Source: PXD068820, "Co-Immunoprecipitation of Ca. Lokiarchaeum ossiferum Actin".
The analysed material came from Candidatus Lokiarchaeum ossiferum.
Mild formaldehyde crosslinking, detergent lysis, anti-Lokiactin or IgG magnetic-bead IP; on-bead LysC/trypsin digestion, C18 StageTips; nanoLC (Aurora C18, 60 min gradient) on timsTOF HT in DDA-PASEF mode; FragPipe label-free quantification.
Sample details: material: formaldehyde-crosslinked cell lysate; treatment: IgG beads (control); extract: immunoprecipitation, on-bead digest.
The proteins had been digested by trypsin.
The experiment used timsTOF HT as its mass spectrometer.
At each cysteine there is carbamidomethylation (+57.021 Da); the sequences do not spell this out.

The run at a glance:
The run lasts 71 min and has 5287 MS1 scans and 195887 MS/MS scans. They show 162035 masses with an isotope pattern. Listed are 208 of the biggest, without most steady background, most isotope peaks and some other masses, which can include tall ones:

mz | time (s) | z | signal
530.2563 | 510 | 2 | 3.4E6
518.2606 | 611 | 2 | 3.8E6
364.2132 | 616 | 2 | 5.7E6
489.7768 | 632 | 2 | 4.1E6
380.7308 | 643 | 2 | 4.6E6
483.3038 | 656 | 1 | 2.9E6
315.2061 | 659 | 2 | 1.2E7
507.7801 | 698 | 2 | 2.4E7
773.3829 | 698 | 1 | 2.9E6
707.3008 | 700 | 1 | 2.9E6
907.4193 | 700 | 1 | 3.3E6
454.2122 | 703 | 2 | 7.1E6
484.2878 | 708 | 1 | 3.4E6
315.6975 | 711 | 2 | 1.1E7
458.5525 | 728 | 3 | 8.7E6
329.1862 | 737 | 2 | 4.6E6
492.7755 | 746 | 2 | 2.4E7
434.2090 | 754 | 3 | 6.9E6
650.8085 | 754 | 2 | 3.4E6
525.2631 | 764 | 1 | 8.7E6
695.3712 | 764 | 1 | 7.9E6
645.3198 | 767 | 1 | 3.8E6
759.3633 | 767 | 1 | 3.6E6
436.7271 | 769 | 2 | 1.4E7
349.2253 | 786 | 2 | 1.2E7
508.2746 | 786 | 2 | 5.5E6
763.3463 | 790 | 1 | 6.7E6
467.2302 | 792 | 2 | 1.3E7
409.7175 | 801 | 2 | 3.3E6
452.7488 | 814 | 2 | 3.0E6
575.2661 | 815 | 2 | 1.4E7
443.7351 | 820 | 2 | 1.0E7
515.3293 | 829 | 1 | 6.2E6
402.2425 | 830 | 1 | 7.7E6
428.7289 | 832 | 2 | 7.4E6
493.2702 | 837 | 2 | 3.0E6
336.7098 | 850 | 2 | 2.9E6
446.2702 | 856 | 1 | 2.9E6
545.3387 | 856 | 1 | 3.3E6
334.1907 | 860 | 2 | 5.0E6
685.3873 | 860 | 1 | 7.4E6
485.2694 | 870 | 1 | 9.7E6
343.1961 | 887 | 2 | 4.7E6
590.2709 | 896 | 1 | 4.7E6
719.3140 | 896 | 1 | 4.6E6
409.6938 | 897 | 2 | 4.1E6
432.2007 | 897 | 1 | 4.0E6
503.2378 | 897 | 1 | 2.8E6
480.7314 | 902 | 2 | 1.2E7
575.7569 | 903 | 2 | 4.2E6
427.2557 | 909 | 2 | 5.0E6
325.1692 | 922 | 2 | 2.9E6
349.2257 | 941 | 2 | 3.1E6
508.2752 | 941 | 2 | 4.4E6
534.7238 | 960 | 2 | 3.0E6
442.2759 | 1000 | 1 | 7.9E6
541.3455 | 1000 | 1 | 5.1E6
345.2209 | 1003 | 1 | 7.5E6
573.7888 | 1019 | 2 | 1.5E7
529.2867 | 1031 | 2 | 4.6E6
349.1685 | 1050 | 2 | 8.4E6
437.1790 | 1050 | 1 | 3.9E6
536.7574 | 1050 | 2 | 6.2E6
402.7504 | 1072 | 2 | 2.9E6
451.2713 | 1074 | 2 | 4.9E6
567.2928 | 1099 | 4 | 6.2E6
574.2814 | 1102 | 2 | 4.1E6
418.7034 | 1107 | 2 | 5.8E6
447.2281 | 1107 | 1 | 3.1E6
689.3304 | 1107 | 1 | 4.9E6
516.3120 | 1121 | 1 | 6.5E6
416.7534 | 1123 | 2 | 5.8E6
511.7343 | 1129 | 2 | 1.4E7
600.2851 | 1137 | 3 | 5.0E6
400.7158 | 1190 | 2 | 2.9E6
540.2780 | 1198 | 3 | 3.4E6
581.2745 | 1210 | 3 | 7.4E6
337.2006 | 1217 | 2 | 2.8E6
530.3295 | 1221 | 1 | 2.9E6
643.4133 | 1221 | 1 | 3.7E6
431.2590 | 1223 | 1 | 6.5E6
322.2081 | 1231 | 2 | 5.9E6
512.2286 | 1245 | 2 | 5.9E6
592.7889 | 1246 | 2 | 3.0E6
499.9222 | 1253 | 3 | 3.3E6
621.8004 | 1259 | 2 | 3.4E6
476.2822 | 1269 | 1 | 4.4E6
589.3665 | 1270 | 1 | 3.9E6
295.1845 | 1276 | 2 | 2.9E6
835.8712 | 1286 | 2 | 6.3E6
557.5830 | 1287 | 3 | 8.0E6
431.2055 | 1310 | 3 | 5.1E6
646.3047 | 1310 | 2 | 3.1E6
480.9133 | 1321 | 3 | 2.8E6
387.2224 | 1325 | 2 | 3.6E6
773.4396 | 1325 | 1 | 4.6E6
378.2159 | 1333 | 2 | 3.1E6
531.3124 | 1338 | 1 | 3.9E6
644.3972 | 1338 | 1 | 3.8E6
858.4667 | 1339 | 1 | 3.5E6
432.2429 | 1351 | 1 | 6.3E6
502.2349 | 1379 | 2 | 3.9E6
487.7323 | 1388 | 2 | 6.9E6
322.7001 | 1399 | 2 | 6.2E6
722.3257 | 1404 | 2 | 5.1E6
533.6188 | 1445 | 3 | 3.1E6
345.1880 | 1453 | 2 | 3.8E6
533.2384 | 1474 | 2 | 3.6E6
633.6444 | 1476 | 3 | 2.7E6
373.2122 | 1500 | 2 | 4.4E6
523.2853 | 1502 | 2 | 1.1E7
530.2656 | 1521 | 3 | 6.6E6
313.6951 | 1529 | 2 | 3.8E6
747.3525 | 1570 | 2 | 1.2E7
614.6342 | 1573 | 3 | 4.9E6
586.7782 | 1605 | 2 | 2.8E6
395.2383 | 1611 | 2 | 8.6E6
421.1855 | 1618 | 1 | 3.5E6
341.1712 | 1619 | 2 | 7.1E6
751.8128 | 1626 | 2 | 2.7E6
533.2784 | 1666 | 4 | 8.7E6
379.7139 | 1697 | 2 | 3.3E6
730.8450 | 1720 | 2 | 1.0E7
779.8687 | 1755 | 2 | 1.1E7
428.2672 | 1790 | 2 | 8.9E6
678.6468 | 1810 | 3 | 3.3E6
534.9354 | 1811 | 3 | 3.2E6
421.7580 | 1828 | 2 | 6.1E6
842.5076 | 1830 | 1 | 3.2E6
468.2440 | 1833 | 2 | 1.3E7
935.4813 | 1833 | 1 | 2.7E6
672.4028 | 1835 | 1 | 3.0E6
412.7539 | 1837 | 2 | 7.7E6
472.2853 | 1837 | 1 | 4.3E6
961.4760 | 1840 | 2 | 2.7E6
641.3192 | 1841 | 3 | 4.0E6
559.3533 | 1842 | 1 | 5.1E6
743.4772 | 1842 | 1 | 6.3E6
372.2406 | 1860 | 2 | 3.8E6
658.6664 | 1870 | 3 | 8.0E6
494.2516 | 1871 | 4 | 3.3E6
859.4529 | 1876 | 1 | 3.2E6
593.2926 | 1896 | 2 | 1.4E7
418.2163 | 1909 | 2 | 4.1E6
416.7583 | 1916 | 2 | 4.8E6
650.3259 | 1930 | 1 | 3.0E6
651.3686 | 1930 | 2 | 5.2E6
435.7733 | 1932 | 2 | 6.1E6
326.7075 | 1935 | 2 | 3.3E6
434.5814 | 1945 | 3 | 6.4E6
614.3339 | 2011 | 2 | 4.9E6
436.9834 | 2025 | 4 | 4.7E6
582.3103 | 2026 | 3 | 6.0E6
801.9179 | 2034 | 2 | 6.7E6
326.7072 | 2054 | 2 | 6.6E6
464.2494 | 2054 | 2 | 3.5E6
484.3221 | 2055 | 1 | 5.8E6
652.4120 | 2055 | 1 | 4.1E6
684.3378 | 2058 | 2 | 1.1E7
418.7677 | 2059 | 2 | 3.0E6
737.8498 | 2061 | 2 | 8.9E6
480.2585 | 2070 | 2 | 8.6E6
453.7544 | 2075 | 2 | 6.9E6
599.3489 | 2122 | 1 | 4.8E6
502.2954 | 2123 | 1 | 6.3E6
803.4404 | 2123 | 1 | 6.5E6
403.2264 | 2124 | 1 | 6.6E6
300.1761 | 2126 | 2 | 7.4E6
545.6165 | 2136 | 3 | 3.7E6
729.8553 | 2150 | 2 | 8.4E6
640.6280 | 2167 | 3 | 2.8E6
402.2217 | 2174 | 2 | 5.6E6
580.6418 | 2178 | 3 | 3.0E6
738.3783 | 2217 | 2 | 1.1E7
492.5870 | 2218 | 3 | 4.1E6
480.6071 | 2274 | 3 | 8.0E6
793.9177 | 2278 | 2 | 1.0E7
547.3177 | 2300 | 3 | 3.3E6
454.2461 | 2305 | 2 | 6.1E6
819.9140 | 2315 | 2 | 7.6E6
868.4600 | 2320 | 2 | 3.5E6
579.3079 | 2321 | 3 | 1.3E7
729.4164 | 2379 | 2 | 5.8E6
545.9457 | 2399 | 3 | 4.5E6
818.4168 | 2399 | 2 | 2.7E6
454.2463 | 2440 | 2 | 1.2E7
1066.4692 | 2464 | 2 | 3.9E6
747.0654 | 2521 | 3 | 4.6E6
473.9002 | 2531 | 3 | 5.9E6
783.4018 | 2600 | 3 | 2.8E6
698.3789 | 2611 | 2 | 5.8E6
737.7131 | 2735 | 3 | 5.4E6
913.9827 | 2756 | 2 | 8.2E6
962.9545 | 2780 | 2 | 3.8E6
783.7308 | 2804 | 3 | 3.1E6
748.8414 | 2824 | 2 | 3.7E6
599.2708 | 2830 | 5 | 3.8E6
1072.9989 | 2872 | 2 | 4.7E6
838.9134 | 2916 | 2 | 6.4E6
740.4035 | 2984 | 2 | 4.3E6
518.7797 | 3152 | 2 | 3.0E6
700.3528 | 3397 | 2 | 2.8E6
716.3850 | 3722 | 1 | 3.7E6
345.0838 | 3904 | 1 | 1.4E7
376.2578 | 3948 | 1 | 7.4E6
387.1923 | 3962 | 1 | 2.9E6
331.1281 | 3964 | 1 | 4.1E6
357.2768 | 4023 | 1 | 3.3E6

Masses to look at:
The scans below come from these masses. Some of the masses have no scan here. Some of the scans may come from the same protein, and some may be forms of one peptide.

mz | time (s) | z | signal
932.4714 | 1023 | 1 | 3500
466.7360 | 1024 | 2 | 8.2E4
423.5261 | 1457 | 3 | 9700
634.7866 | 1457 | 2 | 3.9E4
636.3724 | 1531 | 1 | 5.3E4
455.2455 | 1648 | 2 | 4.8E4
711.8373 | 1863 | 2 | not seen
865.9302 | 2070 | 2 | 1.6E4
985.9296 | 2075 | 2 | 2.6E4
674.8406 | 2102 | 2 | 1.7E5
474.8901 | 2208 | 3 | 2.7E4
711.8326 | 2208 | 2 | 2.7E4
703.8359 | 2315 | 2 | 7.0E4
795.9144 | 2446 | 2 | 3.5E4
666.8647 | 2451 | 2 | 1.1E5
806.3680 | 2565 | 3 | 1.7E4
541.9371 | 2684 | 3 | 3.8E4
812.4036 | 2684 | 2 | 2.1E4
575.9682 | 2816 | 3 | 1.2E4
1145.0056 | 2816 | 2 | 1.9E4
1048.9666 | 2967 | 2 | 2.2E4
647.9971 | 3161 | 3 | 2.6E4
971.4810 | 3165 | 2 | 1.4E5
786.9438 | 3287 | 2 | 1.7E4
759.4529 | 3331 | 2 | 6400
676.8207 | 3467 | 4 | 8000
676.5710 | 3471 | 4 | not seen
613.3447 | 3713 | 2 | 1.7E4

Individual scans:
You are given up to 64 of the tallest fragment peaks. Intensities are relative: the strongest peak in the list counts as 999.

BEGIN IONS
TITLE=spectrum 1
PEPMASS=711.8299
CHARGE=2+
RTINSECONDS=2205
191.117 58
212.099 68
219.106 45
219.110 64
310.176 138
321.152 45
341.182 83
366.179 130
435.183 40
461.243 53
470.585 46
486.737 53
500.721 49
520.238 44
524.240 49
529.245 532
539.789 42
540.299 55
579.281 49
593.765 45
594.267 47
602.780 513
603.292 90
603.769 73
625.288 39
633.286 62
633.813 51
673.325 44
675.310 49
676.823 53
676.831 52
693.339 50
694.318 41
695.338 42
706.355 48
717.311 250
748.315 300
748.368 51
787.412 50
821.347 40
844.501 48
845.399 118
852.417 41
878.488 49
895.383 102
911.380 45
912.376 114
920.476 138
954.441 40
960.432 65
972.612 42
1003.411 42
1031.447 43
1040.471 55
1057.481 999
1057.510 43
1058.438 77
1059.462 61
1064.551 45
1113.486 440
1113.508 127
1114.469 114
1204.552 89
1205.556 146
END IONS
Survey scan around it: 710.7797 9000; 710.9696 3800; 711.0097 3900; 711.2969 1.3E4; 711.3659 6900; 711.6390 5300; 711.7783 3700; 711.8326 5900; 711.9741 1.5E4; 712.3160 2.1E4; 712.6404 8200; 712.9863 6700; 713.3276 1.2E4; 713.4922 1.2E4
Peak annotations: {"y2": 310.176, "y5": 717.311, "y6": 845.399, "y7": 960.432, "y8": 1057.481, "y8 2+": 529.245, "y9": 1204.552, "y9 2+": 602.780, "b2": 219.110, "b3": 366.179, "b6": 706.355, "b9": 1113.486, "y8-H2O 2+": 520.238, "y9-NH3 2+": 594.267, "a2": 191.117, "int PDK": 341.182, "int PDKYE": 633.286, "int PDKYED": 748.315}
Candidate sequences:
  AFFPDKYEDYK [firm]
From: Enolase (eno, A0ABY6HQ76)

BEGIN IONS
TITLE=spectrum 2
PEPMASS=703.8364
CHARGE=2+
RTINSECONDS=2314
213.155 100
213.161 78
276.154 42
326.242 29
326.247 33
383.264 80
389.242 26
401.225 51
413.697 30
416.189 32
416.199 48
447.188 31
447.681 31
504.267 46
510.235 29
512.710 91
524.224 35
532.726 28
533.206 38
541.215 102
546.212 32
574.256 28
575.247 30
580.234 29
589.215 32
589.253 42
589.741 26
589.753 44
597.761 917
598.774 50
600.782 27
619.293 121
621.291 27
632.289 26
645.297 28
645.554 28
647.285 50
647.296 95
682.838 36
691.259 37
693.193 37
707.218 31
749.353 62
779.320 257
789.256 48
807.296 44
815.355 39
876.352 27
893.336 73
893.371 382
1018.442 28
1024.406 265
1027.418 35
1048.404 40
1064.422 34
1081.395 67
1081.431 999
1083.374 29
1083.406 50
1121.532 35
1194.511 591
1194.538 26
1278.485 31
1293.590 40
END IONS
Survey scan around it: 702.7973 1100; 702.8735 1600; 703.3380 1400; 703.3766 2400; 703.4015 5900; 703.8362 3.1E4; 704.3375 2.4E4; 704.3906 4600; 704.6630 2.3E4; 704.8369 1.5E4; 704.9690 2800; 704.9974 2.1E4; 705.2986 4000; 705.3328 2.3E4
Peak annotations: {"y2": 276.154, "y3": 389.242, "y4": 504.267, "y5": 619.293, "y6": 779.320, "y7": 893.371, "y7 2+": 447.188, "y8": 1024.406, "y8 2+": 512.710, "y9": 1081.431, "y9 2+": 541.215, "y10": 1194.511, "y10 2+": 597.761, "y11": 1293.590, "y11 2+": 647.296, "b2": 213.161, "b3": 326.242, "b4": 383.264, "b9": 1018.442, "y7-NH3": 876.352, "y9-NH3": 1064.422, "y10-NH3 2+": 589.253, "int VIGM": 401.225, "int IGMN": 416.199, "y10-NH3 2+ 13C": 589.753}
Candidate sequences:
  IVIGMNCDDIEK [firm]
From: Enolase (eno, A0ABY6HQ76)

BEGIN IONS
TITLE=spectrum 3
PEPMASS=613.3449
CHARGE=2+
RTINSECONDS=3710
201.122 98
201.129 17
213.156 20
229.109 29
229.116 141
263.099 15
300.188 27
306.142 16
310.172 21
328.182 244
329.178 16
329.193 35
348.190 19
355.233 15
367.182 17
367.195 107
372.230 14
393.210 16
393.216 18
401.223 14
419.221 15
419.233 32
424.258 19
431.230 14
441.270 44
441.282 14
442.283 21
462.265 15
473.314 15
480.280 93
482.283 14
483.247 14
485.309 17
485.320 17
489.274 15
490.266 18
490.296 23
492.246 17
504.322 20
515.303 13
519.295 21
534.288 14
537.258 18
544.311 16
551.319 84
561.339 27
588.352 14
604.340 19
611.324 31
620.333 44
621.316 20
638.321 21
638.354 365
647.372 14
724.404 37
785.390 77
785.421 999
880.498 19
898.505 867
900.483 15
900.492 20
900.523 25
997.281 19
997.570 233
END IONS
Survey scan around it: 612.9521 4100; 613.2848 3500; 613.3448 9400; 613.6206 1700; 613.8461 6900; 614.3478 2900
Peak annotations: {"y2": 310.172, "y3": 367.195, "y4": 480.280, "y5": 551.319, "y6": 638.354, "y7": 785.421, "y7 2+": 393.216, "y8": 898.505, "y9": 997.570, "b2": 229.116, "b3": 328.182, "b4": 441.270, "y5-NH3": 534.288, "y6-H2O": 620.333, "y6-NH3": 621.316, "y8-H2O": 880.498, "a2": 201.122, "a3": 300.188, "precursor-H2O 2+": 604.340, "int FSA": 306.142, "int LFS": 348.190, "int LVLF": 473.314}
Candidate sequences:
  DLVLFSALGYK [firm]
From: H(2):CoB-CoM heterodisulfide,ferredoxin reductase subunit C (NEF87_001641, A0ABY6HPB4)

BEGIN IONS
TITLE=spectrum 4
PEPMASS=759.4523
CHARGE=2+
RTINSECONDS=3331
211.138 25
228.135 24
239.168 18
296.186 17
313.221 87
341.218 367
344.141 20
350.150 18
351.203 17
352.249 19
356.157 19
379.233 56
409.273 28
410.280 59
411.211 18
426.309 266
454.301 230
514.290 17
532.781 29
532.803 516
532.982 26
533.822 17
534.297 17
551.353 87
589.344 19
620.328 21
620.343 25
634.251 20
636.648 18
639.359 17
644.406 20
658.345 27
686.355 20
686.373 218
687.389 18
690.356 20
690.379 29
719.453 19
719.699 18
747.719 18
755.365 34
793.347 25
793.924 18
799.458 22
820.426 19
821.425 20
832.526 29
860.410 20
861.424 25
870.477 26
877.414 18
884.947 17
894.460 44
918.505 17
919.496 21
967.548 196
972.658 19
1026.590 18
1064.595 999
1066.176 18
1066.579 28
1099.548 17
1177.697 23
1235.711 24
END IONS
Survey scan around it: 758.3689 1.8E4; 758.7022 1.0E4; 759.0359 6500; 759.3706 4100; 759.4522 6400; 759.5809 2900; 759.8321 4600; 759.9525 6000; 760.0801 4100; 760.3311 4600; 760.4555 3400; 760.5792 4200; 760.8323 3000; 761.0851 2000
Peak annotations: {"y6": 686.373, "y7": 799.458, "y9": 967.548, "y10": 1064.595, "y10 2+": 532.803, "y11": 1177.697, "y11 2+": 589.344, "b4": 341.218, "b5": 454.301, "b6": 551.353, "b8": 719.453, "b9": 832.526, "a4": 313.221, "a5": 426.309, "int GIG": 228.135, "int LPPA": 379.233}
Candidate sequences:
  LGIGLPPAIPVDEVK [good]
From: H(2):CoB-CoM heterodisulfide,ferredoxin reductase subunit C (NEF87_001641, A0ABY6HPB4)

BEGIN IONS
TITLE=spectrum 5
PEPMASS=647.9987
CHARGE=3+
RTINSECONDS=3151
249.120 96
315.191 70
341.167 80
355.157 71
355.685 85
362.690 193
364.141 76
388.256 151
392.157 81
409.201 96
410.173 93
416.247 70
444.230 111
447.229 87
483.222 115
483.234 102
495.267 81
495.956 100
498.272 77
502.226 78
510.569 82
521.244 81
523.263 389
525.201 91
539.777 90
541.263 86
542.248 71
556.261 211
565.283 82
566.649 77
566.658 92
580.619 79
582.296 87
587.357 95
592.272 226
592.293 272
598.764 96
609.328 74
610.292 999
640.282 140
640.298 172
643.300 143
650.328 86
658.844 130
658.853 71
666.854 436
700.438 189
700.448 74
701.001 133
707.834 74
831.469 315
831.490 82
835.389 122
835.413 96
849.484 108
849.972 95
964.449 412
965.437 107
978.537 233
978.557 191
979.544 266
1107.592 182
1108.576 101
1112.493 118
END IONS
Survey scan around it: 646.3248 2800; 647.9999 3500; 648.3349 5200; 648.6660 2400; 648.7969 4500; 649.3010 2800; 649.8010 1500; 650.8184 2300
Peak annotations: {"y4": 388.256, "y6": 587.357, "y7": 700.438, "y8": 831.469, "y8 2+": 416.247, "y9": 978.537, "y10": 1107.592, "y12 2+": 666.854, "b5": 410.173, "b6": 523.263, "b7": 610.292, "b9": 835.413, "b10": 964.449, "b11 2+": 556.261, "y11-H2O 2+": 609.328, "b7-H2O": 592.293, "b9-H2O 2+": 409.201, "a6": 495.267, "a7": 582.296, "int MIQA": 444.230, "int EFMI": 521.244, "y9 13C": 979.544}
Candidate sequences:
  HAGGSLSPQEFMIQAIGAK [firm]
From: Enolase (eno, A0ABY6HQ76)

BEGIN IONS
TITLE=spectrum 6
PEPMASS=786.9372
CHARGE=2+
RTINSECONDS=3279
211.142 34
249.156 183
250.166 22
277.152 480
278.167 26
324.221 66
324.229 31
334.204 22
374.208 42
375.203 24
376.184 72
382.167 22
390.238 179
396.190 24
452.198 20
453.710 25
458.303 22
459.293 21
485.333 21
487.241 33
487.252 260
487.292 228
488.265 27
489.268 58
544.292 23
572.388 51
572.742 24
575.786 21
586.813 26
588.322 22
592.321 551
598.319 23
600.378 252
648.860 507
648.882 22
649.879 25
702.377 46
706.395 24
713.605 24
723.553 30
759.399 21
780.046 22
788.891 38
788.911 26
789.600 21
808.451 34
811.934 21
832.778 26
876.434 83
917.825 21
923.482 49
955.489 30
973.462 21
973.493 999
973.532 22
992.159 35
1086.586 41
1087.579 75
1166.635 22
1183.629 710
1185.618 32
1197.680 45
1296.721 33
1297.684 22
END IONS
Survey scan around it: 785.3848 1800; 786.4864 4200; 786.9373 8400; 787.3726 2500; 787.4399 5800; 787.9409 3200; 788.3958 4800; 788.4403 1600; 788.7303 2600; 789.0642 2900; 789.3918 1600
Peak annotations: {"y4": 376.184, "y5": 489.268, "y7": 702.377, "y9": 876.434, "y10": 973.493, "y10 2+": 487.252, "y11": 1086.586, "y12": 1183.629, "y12 2+": 592.321, "y13": 1296.721, "y13 2+": 648.860, "b2": 277.152, "b3": 390.238, "b4": 487.292, "b5": 600.378, "b11": 1197.680, "y10-H2O": 955.489, "a2": 249.156, "a4": 459.293, "int LP": 211.142, "int LLP": 324.229, "int PSSNVL": 598.319}
Candidate sequences:
  YLLPIPSSNVLN[+0.9840]GGK [good]
From: Enolase (eno, A0ABY6HQ76)

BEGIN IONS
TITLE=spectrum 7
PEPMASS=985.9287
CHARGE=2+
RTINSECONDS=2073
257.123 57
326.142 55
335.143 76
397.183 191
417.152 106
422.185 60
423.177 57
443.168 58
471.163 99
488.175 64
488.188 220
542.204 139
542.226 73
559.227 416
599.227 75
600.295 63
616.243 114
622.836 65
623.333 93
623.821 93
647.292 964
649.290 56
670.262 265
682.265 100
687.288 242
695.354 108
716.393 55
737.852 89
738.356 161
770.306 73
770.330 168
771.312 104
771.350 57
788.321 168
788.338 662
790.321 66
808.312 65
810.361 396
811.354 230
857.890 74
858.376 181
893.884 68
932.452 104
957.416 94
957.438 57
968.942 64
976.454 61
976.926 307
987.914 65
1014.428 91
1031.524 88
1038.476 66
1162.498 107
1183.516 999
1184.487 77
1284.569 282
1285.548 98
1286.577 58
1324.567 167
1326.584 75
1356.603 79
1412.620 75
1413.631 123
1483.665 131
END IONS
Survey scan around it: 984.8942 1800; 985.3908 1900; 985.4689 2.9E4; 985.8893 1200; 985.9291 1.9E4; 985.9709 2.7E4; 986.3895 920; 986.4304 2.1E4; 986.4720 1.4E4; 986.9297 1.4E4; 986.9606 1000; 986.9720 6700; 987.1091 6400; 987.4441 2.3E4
Peak annotations: {"y2": 335.143, "y3": 422.185, "y5": 647.292, "y6": 810.361, "y7": 957.416, "y9": 1183.516, "y10": 1284.569, "y12": 1412.620, "y13": 1483.665, "b3": 257.123, "b4": 417.152, "b5": 488.188, "b6": 559.227, "b7": 616.243, "b8": 687.288, "b9": 788.338, "b11": 1014.428, "b13": 1324.567, "b5-NH3": 471.163, "b6-NH3": 542.204, "b7-NH3": 599.227, "b8-NH3": 670.262, "b9-H2O": 770.330, "b9-NH3": 771.312, "precursor-H2O 2+": 976.926, "y12 13C": 1413.631}
Candidate sequences:
  NAACAAGATPEFYPQSCR [firm]
From: H(2):CoB-CoM heterodisulfide,ferredoxin reductase subunit C (NEF87_001641, A0ABY6HPB4)

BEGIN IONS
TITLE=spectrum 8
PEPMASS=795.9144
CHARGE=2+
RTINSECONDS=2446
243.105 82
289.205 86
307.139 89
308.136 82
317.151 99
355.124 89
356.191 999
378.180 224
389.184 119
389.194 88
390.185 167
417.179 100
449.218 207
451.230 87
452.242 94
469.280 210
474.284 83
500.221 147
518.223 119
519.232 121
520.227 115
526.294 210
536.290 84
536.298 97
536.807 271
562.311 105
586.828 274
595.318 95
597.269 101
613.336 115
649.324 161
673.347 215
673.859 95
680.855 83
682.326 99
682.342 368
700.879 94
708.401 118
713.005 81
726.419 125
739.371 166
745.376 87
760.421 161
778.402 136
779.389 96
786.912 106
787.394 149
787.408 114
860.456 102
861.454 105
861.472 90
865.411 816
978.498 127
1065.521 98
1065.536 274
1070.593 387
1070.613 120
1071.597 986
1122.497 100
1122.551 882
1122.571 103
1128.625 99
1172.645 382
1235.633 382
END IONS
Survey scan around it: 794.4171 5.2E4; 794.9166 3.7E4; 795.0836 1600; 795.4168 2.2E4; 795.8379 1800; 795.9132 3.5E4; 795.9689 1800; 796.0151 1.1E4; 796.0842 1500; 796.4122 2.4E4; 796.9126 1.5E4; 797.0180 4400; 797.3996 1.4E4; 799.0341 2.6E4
Peak annotations: {"y2": 307.139, "y3": 378.180, "y4": 449.218, "y5": 562.311, "y6": 649.324, "y8": 865.411, "y9": 978.498, "y10": 1065.521, "y11": 1122.551, "y12": 1235.633, "y13 2+": 682.342, "y14 2+": 739.371, "b3": 356.191, "b4": 469.280, "b5": 526.294, "b6": 613.336, "b7": 726.419, "y13-H2O 2+": 673.347, "b4-NH3": 452.242, "b6-H2O": 595.318, "b7-H2O": 708.401, "precursor-H2O 2+": 786.912, "precursor-NH3 2+": 787.394, "precursor-H2O 2+ 13C": 787.408}
Candidate sequences:
  INQIGSISESIAACK [firm]
From: Enolase (eno, A0ABY6HQ76)

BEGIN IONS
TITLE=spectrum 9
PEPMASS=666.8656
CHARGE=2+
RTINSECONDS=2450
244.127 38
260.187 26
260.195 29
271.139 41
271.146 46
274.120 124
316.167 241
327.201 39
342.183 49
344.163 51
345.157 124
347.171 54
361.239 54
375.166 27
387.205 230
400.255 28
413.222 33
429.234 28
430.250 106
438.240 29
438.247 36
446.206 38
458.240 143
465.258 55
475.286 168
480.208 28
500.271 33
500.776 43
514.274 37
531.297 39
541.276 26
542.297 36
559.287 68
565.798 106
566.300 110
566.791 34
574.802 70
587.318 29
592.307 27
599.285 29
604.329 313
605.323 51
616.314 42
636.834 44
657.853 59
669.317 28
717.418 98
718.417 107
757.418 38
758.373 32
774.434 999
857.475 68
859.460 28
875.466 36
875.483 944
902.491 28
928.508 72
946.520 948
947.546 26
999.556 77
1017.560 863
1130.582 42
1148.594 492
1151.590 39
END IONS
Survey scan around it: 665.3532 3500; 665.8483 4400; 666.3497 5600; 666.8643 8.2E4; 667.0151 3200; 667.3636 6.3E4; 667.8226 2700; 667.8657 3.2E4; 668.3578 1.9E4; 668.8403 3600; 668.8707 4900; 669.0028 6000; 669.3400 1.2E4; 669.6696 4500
Peak annotations: {"y2": 260.195, "y3": 361.239, "y4": 475.286, "y5": 604.329, "y6": 717.418, "y7": 774.434, "y8": 875.483, "y8 2+": 438.247, "y9": 946.520, "y10": 1017.560, "y11": 1148.594, "y11 2+": 574.802, "b3": 316.167, "b4": 387.205, "b5": 458.240, "b6": 559.287, "b7": 616.314, "y7-NH3": 757.418, "y8-H2O": 857.475, "y8-H2O 2+": 429.234, "y9-H2O": 928.508, "y9-NH3 2+": 465.258, "y10-H2O": 999.556, "y10-H2O 2+": 500.271, "y10-NH3 2+": 500.776, "y11-H2O": 1130.582, "y11-H2O 2+": 565.798, "y11-NH3 2+": 566.300, "b6-H2O": 541.276, "a5": 430.250, "a6": 531.297, "precursor-H2O 2+": 657.853, "int AAT": 244.127, "int MAA": 274.120, "int MAAT": 375.166}
Candidate sequences:
  AIMAATGIENTIK [firm]
From: H(2):CoB-CoM heterodisulfide,ferredoxin reductase subunit C (NEF87_001641, A0ABY6HPB4)

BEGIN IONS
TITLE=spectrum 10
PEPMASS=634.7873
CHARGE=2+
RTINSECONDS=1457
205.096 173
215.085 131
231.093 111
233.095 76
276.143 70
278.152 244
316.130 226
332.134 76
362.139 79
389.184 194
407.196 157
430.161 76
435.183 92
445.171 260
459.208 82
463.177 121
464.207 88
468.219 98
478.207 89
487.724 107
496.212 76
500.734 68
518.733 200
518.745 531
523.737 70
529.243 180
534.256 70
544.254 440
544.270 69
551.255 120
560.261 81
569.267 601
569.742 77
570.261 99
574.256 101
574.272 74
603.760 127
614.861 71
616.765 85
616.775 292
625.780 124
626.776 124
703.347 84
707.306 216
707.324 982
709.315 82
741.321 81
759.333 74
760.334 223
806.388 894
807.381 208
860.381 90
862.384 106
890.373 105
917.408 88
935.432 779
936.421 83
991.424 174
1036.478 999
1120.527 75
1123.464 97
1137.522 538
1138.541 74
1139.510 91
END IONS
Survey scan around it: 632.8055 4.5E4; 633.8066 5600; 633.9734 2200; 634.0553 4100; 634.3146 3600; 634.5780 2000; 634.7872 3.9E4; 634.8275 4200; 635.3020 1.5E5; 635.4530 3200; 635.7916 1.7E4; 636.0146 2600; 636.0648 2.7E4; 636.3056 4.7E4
Peak annotations: {"y2": 278.152, "y3": 407.196, "y4": 544.254, "y5": 707.324, "y6": 806.388, "y7": 935.432, "y7 2+": 468.219, "y8": 1036.478, "y8 2+": 518.745, "y9": 1137.522, "y9 2+": 569.267, "b2": 233.095, "b4": 463.177, "b7": 862.384, "b8": 991.424, "b8 2+": 496.212, "y3-H2O": 389.184, "y7-H2O": 917.408, "y7-H2O 2+": 459.208, "y9-H2O 2+": 560.261, "b2-H2O": 215.085, "b3-H2O": 316.130, "b4-H2O": 445.171, "b6-H2O": 707.306, "precursor-H2O 2+": 625.780, "int EVYH": 529.243}
Candidate sequences:
  MTTEVYHEMK [firm]
From: Enolase (eno, A0ABY6HQ76)

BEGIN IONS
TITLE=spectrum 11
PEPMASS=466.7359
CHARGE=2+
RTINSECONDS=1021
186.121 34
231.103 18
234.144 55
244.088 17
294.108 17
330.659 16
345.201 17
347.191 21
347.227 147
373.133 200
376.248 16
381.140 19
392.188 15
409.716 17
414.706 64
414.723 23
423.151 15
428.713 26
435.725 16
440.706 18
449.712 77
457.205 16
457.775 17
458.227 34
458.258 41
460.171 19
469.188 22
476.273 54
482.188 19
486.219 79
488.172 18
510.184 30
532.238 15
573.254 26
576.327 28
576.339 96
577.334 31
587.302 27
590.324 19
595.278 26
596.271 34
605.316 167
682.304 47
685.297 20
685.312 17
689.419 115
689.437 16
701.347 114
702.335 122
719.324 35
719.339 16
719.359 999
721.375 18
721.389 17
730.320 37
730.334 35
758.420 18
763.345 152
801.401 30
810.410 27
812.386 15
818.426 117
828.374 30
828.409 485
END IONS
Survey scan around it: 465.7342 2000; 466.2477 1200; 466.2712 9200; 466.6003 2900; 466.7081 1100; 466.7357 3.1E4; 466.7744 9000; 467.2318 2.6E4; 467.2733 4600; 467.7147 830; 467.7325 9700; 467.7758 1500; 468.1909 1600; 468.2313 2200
Peak annotations: {"y2": 234.144, "y3": 347.227, "y4": 476.273, "y5": 605.316, "y6": 719.359, "y7": 818.426, "y7 2+": 409.716, "b4": 457.205, "y4-H2O": 458.258, "y5-H2O": 587.302, "y6-H2O": 701.347, "y6-NH3": 702.335, "y7-NH3": 801.401, "b6-NH3": 682.304, "a2": 186.121, "precursor-NH3 2+": 458.227, "int NEE": 373.133, "int NEEI": 486.219}
Candidate sequences:
  NVNEEISK [firm]
From: Enolase (eno, A0ABY6HQ76)

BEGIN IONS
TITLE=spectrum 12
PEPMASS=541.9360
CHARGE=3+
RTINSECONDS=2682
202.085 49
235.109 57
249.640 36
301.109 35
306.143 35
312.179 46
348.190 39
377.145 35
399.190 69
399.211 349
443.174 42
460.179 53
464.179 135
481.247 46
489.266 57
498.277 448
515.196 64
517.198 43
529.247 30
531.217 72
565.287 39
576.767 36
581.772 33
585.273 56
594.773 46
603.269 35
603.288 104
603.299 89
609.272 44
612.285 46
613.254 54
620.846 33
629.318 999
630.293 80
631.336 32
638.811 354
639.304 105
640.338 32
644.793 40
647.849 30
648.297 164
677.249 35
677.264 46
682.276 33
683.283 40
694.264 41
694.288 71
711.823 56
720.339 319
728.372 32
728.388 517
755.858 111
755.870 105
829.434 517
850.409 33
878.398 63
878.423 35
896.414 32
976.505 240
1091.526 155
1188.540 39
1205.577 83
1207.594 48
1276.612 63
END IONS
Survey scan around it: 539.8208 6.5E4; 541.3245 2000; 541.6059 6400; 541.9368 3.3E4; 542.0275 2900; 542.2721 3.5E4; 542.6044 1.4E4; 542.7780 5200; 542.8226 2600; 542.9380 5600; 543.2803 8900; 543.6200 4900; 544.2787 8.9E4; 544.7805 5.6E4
Peak annotations: {"y2": 312.179, "y3": 399.211, "y4": 498.277, "y4 2+": 249.640, "y5": 629.318, "y6": 728.388, "y7": 829.434, "y8": 976.505, "y9": 1091.526, "y10": 1205.577, "y10 2+": 603.288, "y11": 1276.612, "y11 2+": 638.811, "y12 2+": 720.339, "y13 2+": 755.858, "b3": 348.190, "b6": 648.297, "b8": 896.414, "y4-NH3": 481.247, "y5-NH3": 612.285, "y10-NH3": 1188.540, "y10-NH3 2+": 594.773, "y12-NH3 2+": 711.823, "b6-H2O": 630.293, "b8-H2O": 878.398, "b11-H2O": 1207.594, "int AY": 235.109, "int AYA": 306.143, "int NDF": 377.145, "int YAND": 464.179}
Candidate sequences:
  LAYANDFTVMVSHR [firm]
From: Enolase (eno, A0ABY6HQ76)

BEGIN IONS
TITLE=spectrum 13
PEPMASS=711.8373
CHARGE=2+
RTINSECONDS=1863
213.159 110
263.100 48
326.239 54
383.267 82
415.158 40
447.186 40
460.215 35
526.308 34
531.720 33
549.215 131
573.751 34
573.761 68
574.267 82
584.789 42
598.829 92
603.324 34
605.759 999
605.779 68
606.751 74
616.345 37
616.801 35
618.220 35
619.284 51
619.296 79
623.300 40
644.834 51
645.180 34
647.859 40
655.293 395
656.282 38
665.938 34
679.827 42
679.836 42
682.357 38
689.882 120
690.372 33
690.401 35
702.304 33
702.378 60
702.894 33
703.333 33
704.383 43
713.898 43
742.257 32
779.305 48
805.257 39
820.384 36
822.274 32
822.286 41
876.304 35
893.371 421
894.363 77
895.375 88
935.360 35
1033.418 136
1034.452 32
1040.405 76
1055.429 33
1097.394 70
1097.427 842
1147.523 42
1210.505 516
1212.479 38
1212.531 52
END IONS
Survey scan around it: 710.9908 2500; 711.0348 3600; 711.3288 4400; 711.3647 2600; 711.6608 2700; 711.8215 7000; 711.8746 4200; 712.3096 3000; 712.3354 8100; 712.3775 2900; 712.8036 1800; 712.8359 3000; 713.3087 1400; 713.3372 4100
Against scan 2, this peptide measures about 16.00 Da heavier. Recurring here: scan 2's b2, b4, y5, y7 and y7 2+. Shifted by that mass, divided by the ion's charge: scan 2's y8 to 1040.405, y9 to 1097.427, y9 2+ to 549.215, y10 to 1210.505, y10 2+ to 605.759.
Peak annotations: {"y5": 619.296, "y7": 893.371, "y7 2+": 447.186, "y8": 1040.405, "y9": 1097.427, "y9 2+": 549.215, "y10": 1210.505, "y10 2+": 605.759, "y11 2+": 655.293, "b2": 213.159, "b4": 383.267, "b10": 1147.523, "y10-CH4SO 2+": 573.761, "precursor-CH4SO 2+": 679.836, "precursor-NH3 2+": 703.333, "y10-CH4SO 2+ 13C": 574.267}
Candidate sequences:
  IVIGM[+15.9949]NCDDIEK [firm]
From: Enolase (eno, A0ABY6HQ76)

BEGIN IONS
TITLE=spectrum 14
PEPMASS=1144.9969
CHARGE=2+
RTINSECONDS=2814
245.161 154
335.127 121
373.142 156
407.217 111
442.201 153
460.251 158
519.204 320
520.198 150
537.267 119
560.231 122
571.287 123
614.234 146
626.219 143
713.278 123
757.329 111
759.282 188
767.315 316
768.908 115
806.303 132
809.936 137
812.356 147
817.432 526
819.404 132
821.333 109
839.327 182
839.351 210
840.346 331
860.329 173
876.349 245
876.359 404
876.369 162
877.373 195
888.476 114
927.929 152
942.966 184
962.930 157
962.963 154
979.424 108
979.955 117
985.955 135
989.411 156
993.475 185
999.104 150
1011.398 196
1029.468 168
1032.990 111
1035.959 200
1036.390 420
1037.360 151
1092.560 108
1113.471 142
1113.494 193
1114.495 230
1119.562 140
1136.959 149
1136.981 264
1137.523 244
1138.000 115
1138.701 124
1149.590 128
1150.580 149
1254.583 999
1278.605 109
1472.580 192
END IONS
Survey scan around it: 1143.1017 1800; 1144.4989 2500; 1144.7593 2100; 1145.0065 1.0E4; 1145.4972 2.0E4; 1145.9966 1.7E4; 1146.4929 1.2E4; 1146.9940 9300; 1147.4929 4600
Peak annotations: {"y3": 407.217, "y7": 817.432, "y8": 888.476, "y10": 1092.560, "y11": 1149.590, "y12": 1278.605, "b6": 626.219, "b8": 839.327, "b10": 1011.398, "b15": 1472.580, "b8-H2O": 821.333}
Candidate sequences:
  YGASSCNVGDEGGFAPALEMTR [good]
From: Enolase (eno, A0ABY6HQ76)

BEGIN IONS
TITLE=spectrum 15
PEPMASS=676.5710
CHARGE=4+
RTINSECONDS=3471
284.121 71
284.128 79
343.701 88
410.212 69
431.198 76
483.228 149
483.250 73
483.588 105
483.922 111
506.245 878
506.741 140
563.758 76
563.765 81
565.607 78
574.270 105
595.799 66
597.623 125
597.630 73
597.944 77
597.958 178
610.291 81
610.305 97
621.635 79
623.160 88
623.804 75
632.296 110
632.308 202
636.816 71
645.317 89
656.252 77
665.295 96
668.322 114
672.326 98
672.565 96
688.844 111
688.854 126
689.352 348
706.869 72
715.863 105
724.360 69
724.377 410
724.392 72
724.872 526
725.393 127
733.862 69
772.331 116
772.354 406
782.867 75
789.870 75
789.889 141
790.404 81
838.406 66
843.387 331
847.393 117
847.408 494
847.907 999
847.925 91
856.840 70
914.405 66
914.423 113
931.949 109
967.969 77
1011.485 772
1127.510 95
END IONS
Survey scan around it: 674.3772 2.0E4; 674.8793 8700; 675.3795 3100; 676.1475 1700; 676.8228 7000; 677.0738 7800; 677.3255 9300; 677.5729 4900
Peak annotations: nothing assigned
Candidate sequences: no peptide assigned

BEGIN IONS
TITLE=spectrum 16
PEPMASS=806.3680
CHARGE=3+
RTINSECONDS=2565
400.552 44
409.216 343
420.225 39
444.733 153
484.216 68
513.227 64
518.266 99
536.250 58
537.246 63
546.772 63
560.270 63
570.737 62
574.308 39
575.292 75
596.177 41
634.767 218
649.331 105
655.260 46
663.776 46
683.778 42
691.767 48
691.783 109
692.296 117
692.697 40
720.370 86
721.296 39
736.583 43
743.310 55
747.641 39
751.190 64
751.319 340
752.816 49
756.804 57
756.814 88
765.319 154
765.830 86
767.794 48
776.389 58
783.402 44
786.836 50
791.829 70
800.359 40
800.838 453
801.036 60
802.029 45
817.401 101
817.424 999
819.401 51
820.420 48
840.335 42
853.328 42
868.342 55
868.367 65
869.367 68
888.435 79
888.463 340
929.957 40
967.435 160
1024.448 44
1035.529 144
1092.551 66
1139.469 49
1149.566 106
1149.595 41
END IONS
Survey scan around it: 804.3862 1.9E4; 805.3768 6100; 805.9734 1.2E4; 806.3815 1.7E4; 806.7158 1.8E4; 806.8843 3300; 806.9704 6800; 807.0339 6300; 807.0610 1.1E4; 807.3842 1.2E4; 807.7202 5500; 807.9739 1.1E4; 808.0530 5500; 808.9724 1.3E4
Relative to scan 14, this peptide measures about 128.10 Da heavier. The peaks in common include scan 14's y7, y8, y10 and y11. Moved by the same mass: scan 14's b8 to 967.435 (b9 here).
Peak annotations: {"y4": 536.250, "y5": 649.331, "y6": 720.370, "y7": 817.424, "y7 2+": 409.216, "y8": 888.463, "y8 2+": 444.733, "y9": 1035.529, "y9 2+": 518.266, "y10": 1092.551, "y10 2+": 546.772, "y11": 1149.566, "y11 2+": 575.292, "b4": 420.225, "b8": 868.367, "b9": 967.435, "b9 2+": 484.216, "b10": 1024.448, "b11": 1139.469, "b12 2+": 634.767, "b14 2+": 691.783, "b15 2+": 765.319, "b16 2+": 800.838, "b15-NH3 2+": 756.804, "b16-H2O 2+": 791.829, "precursor-H2O 3+": 800.359, "b8 13C": 869.367}
Candidate sequences:
  KYGASSCNVGDEGGFAPALEMTR [firm]
From: Enolase (eno, A0ABY6HQ76)

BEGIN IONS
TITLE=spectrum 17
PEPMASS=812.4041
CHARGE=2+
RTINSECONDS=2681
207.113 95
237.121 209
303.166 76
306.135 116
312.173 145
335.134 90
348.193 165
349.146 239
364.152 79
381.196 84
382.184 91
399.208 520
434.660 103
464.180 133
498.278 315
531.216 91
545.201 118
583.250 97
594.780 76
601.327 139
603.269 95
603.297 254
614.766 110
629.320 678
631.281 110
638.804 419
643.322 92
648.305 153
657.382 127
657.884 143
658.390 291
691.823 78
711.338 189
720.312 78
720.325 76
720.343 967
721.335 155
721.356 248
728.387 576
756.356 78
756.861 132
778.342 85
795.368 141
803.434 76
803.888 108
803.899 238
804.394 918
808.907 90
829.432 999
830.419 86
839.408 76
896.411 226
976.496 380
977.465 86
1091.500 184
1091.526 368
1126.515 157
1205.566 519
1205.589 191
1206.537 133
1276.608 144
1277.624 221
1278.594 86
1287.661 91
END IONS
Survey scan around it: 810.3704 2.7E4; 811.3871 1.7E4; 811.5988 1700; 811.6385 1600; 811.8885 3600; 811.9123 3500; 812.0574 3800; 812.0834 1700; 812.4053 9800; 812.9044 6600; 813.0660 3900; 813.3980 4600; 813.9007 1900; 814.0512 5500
The same neutral mass as scan 12, at another charge and at about the same time. The peaks in common include scan 12's y7, y8, y9, y10, y10 2+, y11, y11 2+ and y12 2+.
Peak annotations: {"y2": 312.173, "y3": 399.208, "y4": 498.278, "y5": 629.320, "y6": 728.387, "y7": 829.432, "y8": 976.496, "y9": 1091.526, "y10": 1205.566, "y10 2+": 603.297, "y11": 1276.608, "y11 2+": 638.804, "y12 2+": 720.343, "b3": 348.193, "b6": 648.305, "b7": 795.368, "b8": 896.411, "b10": 1126.515, "y3-H2O": 381.196, "y3-NH3": 382.184, "y10-NH3 2+": 594.780, "y12-H2O 2+": 711.338, "b6-NH3": 631.281, "b7-NH3": 778.342, "b9-H2O": 977.465, "precursor-NH3 2+": 803.888, "int DFT": 364.152, "int YAND": 464.180}
Candidate sequences:
  LAYANDFTVMVSHR [firm]
From: Enolase (eno, A0ABY6HQ76)

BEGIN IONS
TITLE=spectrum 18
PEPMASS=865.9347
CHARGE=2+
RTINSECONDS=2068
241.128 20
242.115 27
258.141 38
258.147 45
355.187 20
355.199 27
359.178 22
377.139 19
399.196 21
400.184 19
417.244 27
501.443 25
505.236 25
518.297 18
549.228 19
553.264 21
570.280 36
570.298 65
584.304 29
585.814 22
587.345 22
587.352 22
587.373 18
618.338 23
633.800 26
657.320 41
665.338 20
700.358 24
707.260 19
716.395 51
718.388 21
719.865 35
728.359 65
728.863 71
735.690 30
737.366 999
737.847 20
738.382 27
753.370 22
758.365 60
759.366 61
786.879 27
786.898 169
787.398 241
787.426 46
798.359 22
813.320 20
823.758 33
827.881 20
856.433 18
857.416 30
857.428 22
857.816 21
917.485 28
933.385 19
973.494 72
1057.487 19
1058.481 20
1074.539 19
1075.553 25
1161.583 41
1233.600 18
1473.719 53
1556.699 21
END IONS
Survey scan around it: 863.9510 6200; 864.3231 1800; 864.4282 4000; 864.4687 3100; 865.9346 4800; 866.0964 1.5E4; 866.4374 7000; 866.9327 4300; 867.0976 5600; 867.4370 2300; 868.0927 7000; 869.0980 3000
Peak annotations: {"y3": 417.244, "y5": 587.352, "y6": 716.395, "y7": 787.426, "y9": 973.494, "y10": 1074.539, "y11": 1161.583, "y15": 1473.719, "y15 2+": 737.366, "y16 2+": 786.898, "b3": 258.147, "b4": 355.199, "b7": 570.280, "b8": 657.320, "b9": 758.365, "y15-H2O 2+": 728.359, "y15-NH3 2+": 728.863, "precursor-NH3 2+": 857.416, "int PSG": 242.115, "int PSGAS": 400.184, "y16 2+ 13C": 787.398}
Candidate sequences:
  SAVPSGASTGEAEAVELR [firm]
From: Enolase (eno, A0ABY6HQ76)

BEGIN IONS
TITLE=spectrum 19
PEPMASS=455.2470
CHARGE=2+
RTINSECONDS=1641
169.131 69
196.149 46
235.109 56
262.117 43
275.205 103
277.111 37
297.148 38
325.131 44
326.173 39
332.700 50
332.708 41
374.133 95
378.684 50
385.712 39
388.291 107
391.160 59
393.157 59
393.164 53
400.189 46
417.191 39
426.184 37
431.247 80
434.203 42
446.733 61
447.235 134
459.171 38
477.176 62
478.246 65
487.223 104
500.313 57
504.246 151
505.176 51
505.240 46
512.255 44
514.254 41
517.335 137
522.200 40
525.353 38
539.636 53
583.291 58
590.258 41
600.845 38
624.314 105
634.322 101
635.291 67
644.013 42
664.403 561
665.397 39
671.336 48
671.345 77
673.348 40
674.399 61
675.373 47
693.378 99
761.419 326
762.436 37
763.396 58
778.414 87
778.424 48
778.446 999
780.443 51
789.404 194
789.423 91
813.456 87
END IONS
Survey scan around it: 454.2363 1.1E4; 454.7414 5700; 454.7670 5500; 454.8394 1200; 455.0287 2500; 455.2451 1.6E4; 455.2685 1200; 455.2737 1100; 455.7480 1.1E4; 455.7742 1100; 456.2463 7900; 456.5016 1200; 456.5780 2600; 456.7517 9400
Peak annotations: {"y2": 275.205, "y3": 388.291, "y4": 517.335, "y5": 664.403, "y5 2+": 332.708, "y6": 778.446, "b3": 393.157, "b4": 522.200, "b5": 635.291, "b6": 763.396, "y4-NH3": 500.313, "y6-NH3": 761.419, "b4-NH3": 505.176, "precursor-NH3 2+": 446.733, "int NF": 262.117, "int NFE": 391.160, "int NFEI": 504.246}
Candidate sequences:
  MNFEIKK [firm]
From: Enolase (eno, A0ABY6HQ76)

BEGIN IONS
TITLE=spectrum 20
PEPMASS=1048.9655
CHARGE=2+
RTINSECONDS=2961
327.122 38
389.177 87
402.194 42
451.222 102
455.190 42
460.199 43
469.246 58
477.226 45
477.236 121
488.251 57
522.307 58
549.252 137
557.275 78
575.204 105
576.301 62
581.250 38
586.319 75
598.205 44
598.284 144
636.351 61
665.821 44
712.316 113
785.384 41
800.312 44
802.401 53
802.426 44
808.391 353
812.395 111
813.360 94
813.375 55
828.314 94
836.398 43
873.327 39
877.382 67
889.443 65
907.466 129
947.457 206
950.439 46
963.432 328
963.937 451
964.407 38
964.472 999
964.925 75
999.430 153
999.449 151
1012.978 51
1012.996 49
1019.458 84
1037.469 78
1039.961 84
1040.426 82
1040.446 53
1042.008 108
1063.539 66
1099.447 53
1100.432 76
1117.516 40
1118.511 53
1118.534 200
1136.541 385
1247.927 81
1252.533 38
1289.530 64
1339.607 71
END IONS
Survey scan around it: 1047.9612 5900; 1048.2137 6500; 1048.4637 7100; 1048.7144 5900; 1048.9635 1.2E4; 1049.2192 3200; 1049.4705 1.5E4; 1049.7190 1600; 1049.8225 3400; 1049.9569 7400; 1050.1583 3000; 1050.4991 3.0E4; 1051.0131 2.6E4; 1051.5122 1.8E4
Peak annotations: {"y4": 522.307, "y5": 636.351, "y7": 808.391, "y8": 907.466, "y11": 1339.607, "y16 2+": 963.432, "b5": 469.246, "b6": 598.284, "b8": 873.327, "b11": 1289.530, "y8-H2O": 889.443, "b5-H2O": 451.222, "b6-NH3": 581.250, "precursor-H2O 2+": 1039.961, "precursor-NH3 2+": 1040.446, "y16 2+ 13C": 963.937}
Candidate sequences:
  GNPTVECDMWVGDNTFVR [firm]
From: Enolase (eno, A0ABY6HQ76)

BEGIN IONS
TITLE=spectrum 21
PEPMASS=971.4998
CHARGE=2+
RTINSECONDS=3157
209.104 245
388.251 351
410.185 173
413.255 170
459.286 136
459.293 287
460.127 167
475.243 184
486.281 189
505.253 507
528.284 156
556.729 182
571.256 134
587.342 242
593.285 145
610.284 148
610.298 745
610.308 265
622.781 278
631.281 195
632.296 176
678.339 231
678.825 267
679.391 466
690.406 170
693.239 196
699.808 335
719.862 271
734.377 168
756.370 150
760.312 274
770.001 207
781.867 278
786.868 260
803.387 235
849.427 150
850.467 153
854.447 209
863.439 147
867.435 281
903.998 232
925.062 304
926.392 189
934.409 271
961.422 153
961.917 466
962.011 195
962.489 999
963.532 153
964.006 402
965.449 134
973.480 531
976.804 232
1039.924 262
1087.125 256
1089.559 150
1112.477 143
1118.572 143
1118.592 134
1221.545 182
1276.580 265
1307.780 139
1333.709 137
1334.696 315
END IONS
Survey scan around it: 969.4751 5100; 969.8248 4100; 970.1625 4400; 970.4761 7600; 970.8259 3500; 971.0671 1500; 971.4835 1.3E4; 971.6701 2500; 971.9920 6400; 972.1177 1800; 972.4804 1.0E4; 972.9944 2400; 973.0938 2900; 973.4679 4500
Peak annotations: {"y4": 388.251, "y5": 459.293, "y6": 587.342, "y17 2+": 867.435, "b2": 209.104, "b5": 410.185, "b7": 610.298, "y10-H2O": 1089.559, "b6-H2O": 505.253, "precursor-H2O 2+": 962.489}
Candidate sequences:
  HAGGSLSPQEFMIQAIGAK [good]
From: Enolase (eno, A0ABY6HQ76)

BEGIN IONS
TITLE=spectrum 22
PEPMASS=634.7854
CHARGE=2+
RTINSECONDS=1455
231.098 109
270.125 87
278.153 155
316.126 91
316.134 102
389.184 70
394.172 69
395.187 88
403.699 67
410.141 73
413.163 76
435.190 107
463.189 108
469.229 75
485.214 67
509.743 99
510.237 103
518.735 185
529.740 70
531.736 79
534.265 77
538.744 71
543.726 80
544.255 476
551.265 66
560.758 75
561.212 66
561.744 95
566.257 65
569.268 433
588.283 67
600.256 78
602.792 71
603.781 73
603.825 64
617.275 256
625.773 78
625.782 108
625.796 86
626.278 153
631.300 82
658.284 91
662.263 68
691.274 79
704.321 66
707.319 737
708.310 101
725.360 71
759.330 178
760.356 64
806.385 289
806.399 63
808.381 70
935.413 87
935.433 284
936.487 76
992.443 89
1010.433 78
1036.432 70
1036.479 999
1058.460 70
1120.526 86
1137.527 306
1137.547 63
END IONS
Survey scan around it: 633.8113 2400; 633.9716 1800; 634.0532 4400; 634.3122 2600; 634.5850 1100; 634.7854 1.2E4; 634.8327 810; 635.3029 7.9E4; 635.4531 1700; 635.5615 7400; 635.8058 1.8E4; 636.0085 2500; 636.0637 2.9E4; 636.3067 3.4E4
The same precursor as scan 10 and at about the same time. Shared peaks include scan 10's y2, y4, y5, y6, y7, y8, y9 and y9 2+.
Peak annotations: {"y2": 278.153, "y4": 544.255, "y5": 707.319, "y6": 806.385, "y6 2+": 403.699, "y7": 935.433, "y8": 1036.479, "y9": 1137.527, "y9 2+": 569.268, "b4": 463.189, "y3-H2O": 389.184, "y6-NH3 2+": 395.187, "y8-H2O 2+": 509.743, "y8-NH3 2+": 510.237, "y9-NH3 2+": 560.758, "b3-H2O": 316.134, "a4": 435.190, "precursor-H2O 2+": 625.782, "precursor-NH3 2+": 626.278, "int TE": 231.098, "int YHEM": 561.212}
Candidate sequences:
  MTTEVYHEMK [firm]
From: Enolase (eno, A0ABY6HQ76)

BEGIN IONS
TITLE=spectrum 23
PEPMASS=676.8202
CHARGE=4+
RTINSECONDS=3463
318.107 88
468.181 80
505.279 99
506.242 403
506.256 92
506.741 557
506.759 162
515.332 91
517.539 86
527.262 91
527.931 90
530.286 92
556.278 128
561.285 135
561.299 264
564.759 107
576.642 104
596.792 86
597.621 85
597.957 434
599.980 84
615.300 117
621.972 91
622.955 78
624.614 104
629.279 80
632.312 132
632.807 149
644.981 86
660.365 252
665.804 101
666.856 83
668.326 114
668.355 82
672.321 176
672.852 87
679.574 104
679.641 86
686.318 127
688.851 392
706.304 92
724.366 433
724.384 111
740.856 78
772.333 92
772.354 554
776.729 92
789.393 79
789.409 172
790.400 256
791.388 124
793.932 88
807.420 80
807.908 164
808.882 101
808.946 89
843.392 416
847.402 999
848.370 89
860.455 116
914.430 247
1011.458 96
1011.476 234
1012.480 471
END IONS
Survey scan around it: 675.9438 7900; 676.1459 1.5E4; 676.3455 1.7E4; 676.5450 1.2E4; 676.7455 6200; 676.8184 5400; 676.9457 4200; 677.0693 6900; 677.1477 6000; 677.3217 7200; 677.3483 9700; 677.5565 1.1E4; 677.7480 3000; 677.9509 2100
Peak annotations: {"y4": 556.278, "y6": 772.354, "y7": 843.392, "y8": 914.430, "y9": 1011.476, "y9 2+": 506.242, "y11 2+": 629.279, "b11 2+": 632.312, "b12 2+": 688.851, "b13 2+": 724.366, "b15 2+": 847.402, "b16 3+": 597.621, "b18 3+": 644.981, "precursor-H2O 4+": 672.321}
Candidate sequences:
  NRGYKPGEDFVLAMDPAASEFFDK [good]
From: Enolase (eno, A0ABY6HQ76)

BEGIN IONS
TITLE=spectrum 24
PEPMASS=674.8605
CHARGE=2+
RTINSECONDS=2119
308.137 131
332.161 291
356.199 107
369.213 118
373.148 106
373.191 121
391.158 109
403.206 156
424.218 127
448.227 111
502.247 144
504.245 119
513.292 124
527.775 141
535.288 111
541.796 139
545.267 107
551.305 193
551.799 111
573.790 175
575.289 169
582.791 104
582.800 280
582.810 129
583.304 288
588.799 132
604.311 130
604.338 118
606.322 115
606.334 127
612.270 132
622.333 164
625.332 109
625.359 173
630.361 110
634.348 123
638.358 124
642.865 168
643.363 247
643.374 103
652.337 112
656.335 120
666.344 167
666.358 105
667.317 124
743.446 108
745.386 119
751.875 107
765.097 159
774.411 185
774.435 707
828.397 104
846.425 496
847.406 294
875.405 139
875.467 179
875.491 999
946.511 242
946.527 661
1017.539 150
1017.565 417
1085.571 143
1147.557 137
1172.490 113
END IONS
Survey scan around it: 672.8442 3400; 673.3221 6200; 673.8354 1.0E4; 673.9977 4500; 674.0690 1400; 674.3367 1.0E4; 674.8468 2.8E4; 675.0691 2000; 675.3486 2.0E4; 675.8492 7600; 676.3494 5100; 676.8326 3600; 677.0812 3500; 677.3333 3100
Relative to scan 9, this peptide measures about 15.99 Da heavier. Shared peaks include that scan's y5, y7, y8, y9 and y10. Moved by the same mass, divided by the ion's charge: that scan's b3 to 332.161, b6 to 575.289, y11 2+ to 582.800.
Peak annotations: {"y5": 604.338, "y7": 774.435, "y8": 875.491, "y9": 946.527, "y10": 1017.565, "y11 2+": 582.800, "b3": 332.161, "b4": 403.206, "b6": 575.289, "b8": 745.386, "y11-NH3": 1147.557, "y11-H2O 2+": 573.790, "precursor-CH4SO 2+": 642.865, "precursor-NH3 2+": 666.344, "y11 2+ 13C": 583.304, "precursor-CH4SO 2+ 13C": 643.363}
Candidate sequences:
  AIM[+15.9949]AATGIENTIK [firm]
From: H(2):CoB-CoM heterodisulfide,ferredoxin reductase subunit C (NEF87_001641, A0ABY6HPB4)

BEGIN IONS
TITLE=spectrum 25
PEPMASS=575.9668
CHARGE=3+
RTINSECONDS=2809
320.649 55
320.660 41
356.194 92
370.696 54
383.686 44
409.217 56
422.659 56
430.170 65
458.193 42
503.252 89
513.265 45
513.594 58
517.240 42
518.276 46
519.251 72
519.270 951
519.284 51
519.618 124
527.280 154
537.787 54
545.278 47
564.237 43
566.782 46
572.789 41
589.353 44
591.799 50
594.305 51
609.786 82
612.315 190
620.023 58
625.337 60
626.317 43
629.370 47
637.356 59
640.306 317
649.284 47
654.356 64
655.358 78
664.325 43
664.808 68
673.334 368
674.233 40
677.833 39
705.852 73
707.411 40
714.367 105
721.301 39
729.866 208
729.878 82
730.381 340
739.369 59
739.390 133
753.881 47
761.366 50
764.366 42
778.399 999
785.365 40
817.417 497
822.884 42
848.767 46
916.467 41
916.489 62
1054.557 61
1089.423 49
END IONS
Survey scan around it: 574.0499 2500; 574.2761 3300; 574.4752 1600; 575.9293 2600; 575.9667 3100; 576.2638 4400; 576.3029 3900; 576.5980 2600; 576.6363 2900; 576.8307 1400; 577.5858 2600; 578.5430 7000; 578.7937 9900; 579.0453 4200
Peak annotations: {"y6": 654.356, "y7": 817.417, "y7 2+": 409.217, "y8": 916.489, "y9 2+": 527.280, "y10 2+": 591.799, "y11 2+": 673.334, "y12 2+": 729.878, "y13 2+": 778.399, "y13 3+": 519.270, "y9-H2O 2+": 518.276, "y11-H2O 2+": 664.325, "y11-NH3 2+": 664.808, "b6-H2O": 655.358, "int YEH": 430.170, "int PLYE": 503.252, "int PLYEH": 640.306}
Candidate sequences:
  GIPLYEHVYELAHGK [firm]
From: Enolase (eno, A0ABY6HQ76)

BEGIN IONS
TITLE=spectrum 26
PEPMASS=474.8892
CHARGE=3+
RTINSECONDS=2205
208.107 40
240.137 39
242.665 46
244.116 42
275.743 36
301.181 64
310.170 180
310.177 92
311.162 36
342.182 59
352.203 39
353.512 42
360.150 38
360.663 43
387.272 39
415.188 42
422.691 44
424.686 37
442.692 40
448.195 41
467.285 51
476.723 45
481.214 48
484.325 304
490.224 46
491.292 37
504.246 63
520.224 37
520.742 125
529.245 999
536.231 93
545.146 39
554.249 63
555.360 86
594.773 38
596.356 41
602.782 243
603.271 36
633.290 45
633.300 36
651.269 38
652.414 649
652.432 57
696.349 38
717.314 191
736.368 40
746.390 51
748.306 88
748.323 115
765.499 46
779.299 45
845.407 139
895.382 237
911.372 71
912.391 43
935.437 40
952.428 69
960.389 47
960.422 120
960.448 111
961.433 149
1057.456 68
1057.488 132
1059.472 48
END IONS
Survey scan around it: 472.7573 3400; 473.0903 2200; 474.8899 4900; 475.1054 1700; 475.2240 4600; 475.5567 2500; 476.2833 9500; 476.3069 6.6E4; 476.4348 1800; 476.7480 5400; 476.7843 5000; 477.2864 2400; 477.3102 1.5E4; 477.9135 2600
Same neutral mass as scan 1, in a different charge state and at about the same time. Recurring here: scan 1's y2, y5, y6, y8, y8 2+ and y9 2+.
Peak annotations: {"y2": 310.177, "y4": 554.249, "y5": 717.314, "y6": 845.407, "y8": 1057.488, "y8 2+": 529.245, "y9 2+": 602.782, "y4-H2O": 536.231, "int PDKY": 504.246, "int PDKYE": 633.290, "int PDKYED": 748.323}
Candidate sequences:
  AFFPDKYEDYK [firm]
From: Enolase (eno, A0ABY6HQ76)

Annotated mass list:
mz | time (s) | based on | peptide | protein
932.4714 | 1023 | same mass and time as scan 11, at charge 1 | NVNEEISK | eno
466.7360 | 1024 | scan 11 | NVNEEISK | eno
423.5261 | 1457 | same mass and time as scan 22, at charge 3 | MTTEVYHEMK | eno
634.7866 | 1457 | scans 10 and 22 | MTTEVYHEMK | eno
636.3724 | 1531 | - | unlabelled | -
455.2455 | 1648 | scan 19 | MNFEIKK | eno
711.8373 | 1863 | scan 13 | IVIGM[+15.9949]NCDDIEK | eno
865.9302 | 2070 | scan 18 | SAVPSGASTGEAEAVELR | eno
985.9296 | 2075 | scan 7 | NAACAAGATPEFYPQSCR | H(2):CoB-CoM heterodisulfide,ferredoxin reductase subunit C (A0ABY6HPB4)
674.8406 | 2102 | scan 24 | AIM[+15.9949]AATGIENTIK | H(2):CoB-CoM heterodisulfide,ferredoxin reductase subunit C (A0ABY6HPB4)
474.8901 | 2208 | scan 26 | AFFPDKYEDYK | eno
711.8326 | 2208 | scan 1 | AFFPDKYEDYK | eno
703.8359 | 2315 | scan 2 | IVIGMNCDDIEK | eno
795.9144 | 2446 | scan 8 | INQIGSISESIAACK | eno
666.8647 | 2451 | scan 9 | AIMAATGIENTIK | H(2):CoB-CoM heterodisulfide,ferredoxin reductase subunit C (A0ABY6HPB4)
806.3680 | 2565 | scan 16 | KYGASSCNVGDEGGFAPALEMTR | eno
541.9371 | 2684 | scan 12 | LAYANDFTVMVSHR | eno
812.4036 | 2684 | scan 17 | LAYANDFTVMVSHR | eno
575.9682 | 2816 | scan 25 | GIPLYEHVYELAHGK | eno
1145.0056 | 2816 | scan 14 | YGASSCNVGDEGGFAPALEMTR | eno
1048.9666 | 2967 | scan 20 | GNPTVECDMWVGDNTFVR | eno
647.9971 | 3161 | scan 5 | HAGGSLSPQEFMIQAIGAK | eno
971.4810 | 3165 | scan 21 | HAGGSLSPQEFMIQAIGAK | eno
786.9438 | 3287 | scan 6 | YLLPIPSSNVLN[+0.9840]GGK | eno
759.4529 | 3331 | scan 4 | LGIGLPPAIPVDEVK | H(2):CoB-CoM heterodisulfide,ferredoxin reductase subunit C (A0ABY6HPB4)
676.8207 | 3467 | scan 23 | NRGYKPGEDFVLAMDPAASEFFDK | eno
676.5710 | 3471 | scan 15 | unlabelled | -
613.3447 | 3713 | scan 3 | DLVLFSALGYK | H(2):CoB-CoM heterodisulfide,ferredoxin reductase subunit C (A0ABY6HPB4)

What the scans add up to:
- Scans 1, 2, 5, 6, 8, 10, 11, 12, 13, 14, 16, 17, 18, 19, 20, 21, 22, 23, 25 and 26: 15 peptides of Enolase (eno, A0ABY6HQ76). These scans cover residues 1-7, 18-53, 70-89, 127-141, 146-179, 187-196, 202-224, 236-259, 346-374 and 423-433 of its 436 residues.
- Scans 3, 4, 7, 9 and 24: 4 peptides of H(2):CoB-CoM heterodisulfide,ferredoxin reductase subunit C (NEF87_001641, A0ABY6HPB4). These scans cover residues 49-59, 101-118 and 140-167 of its 174 residues.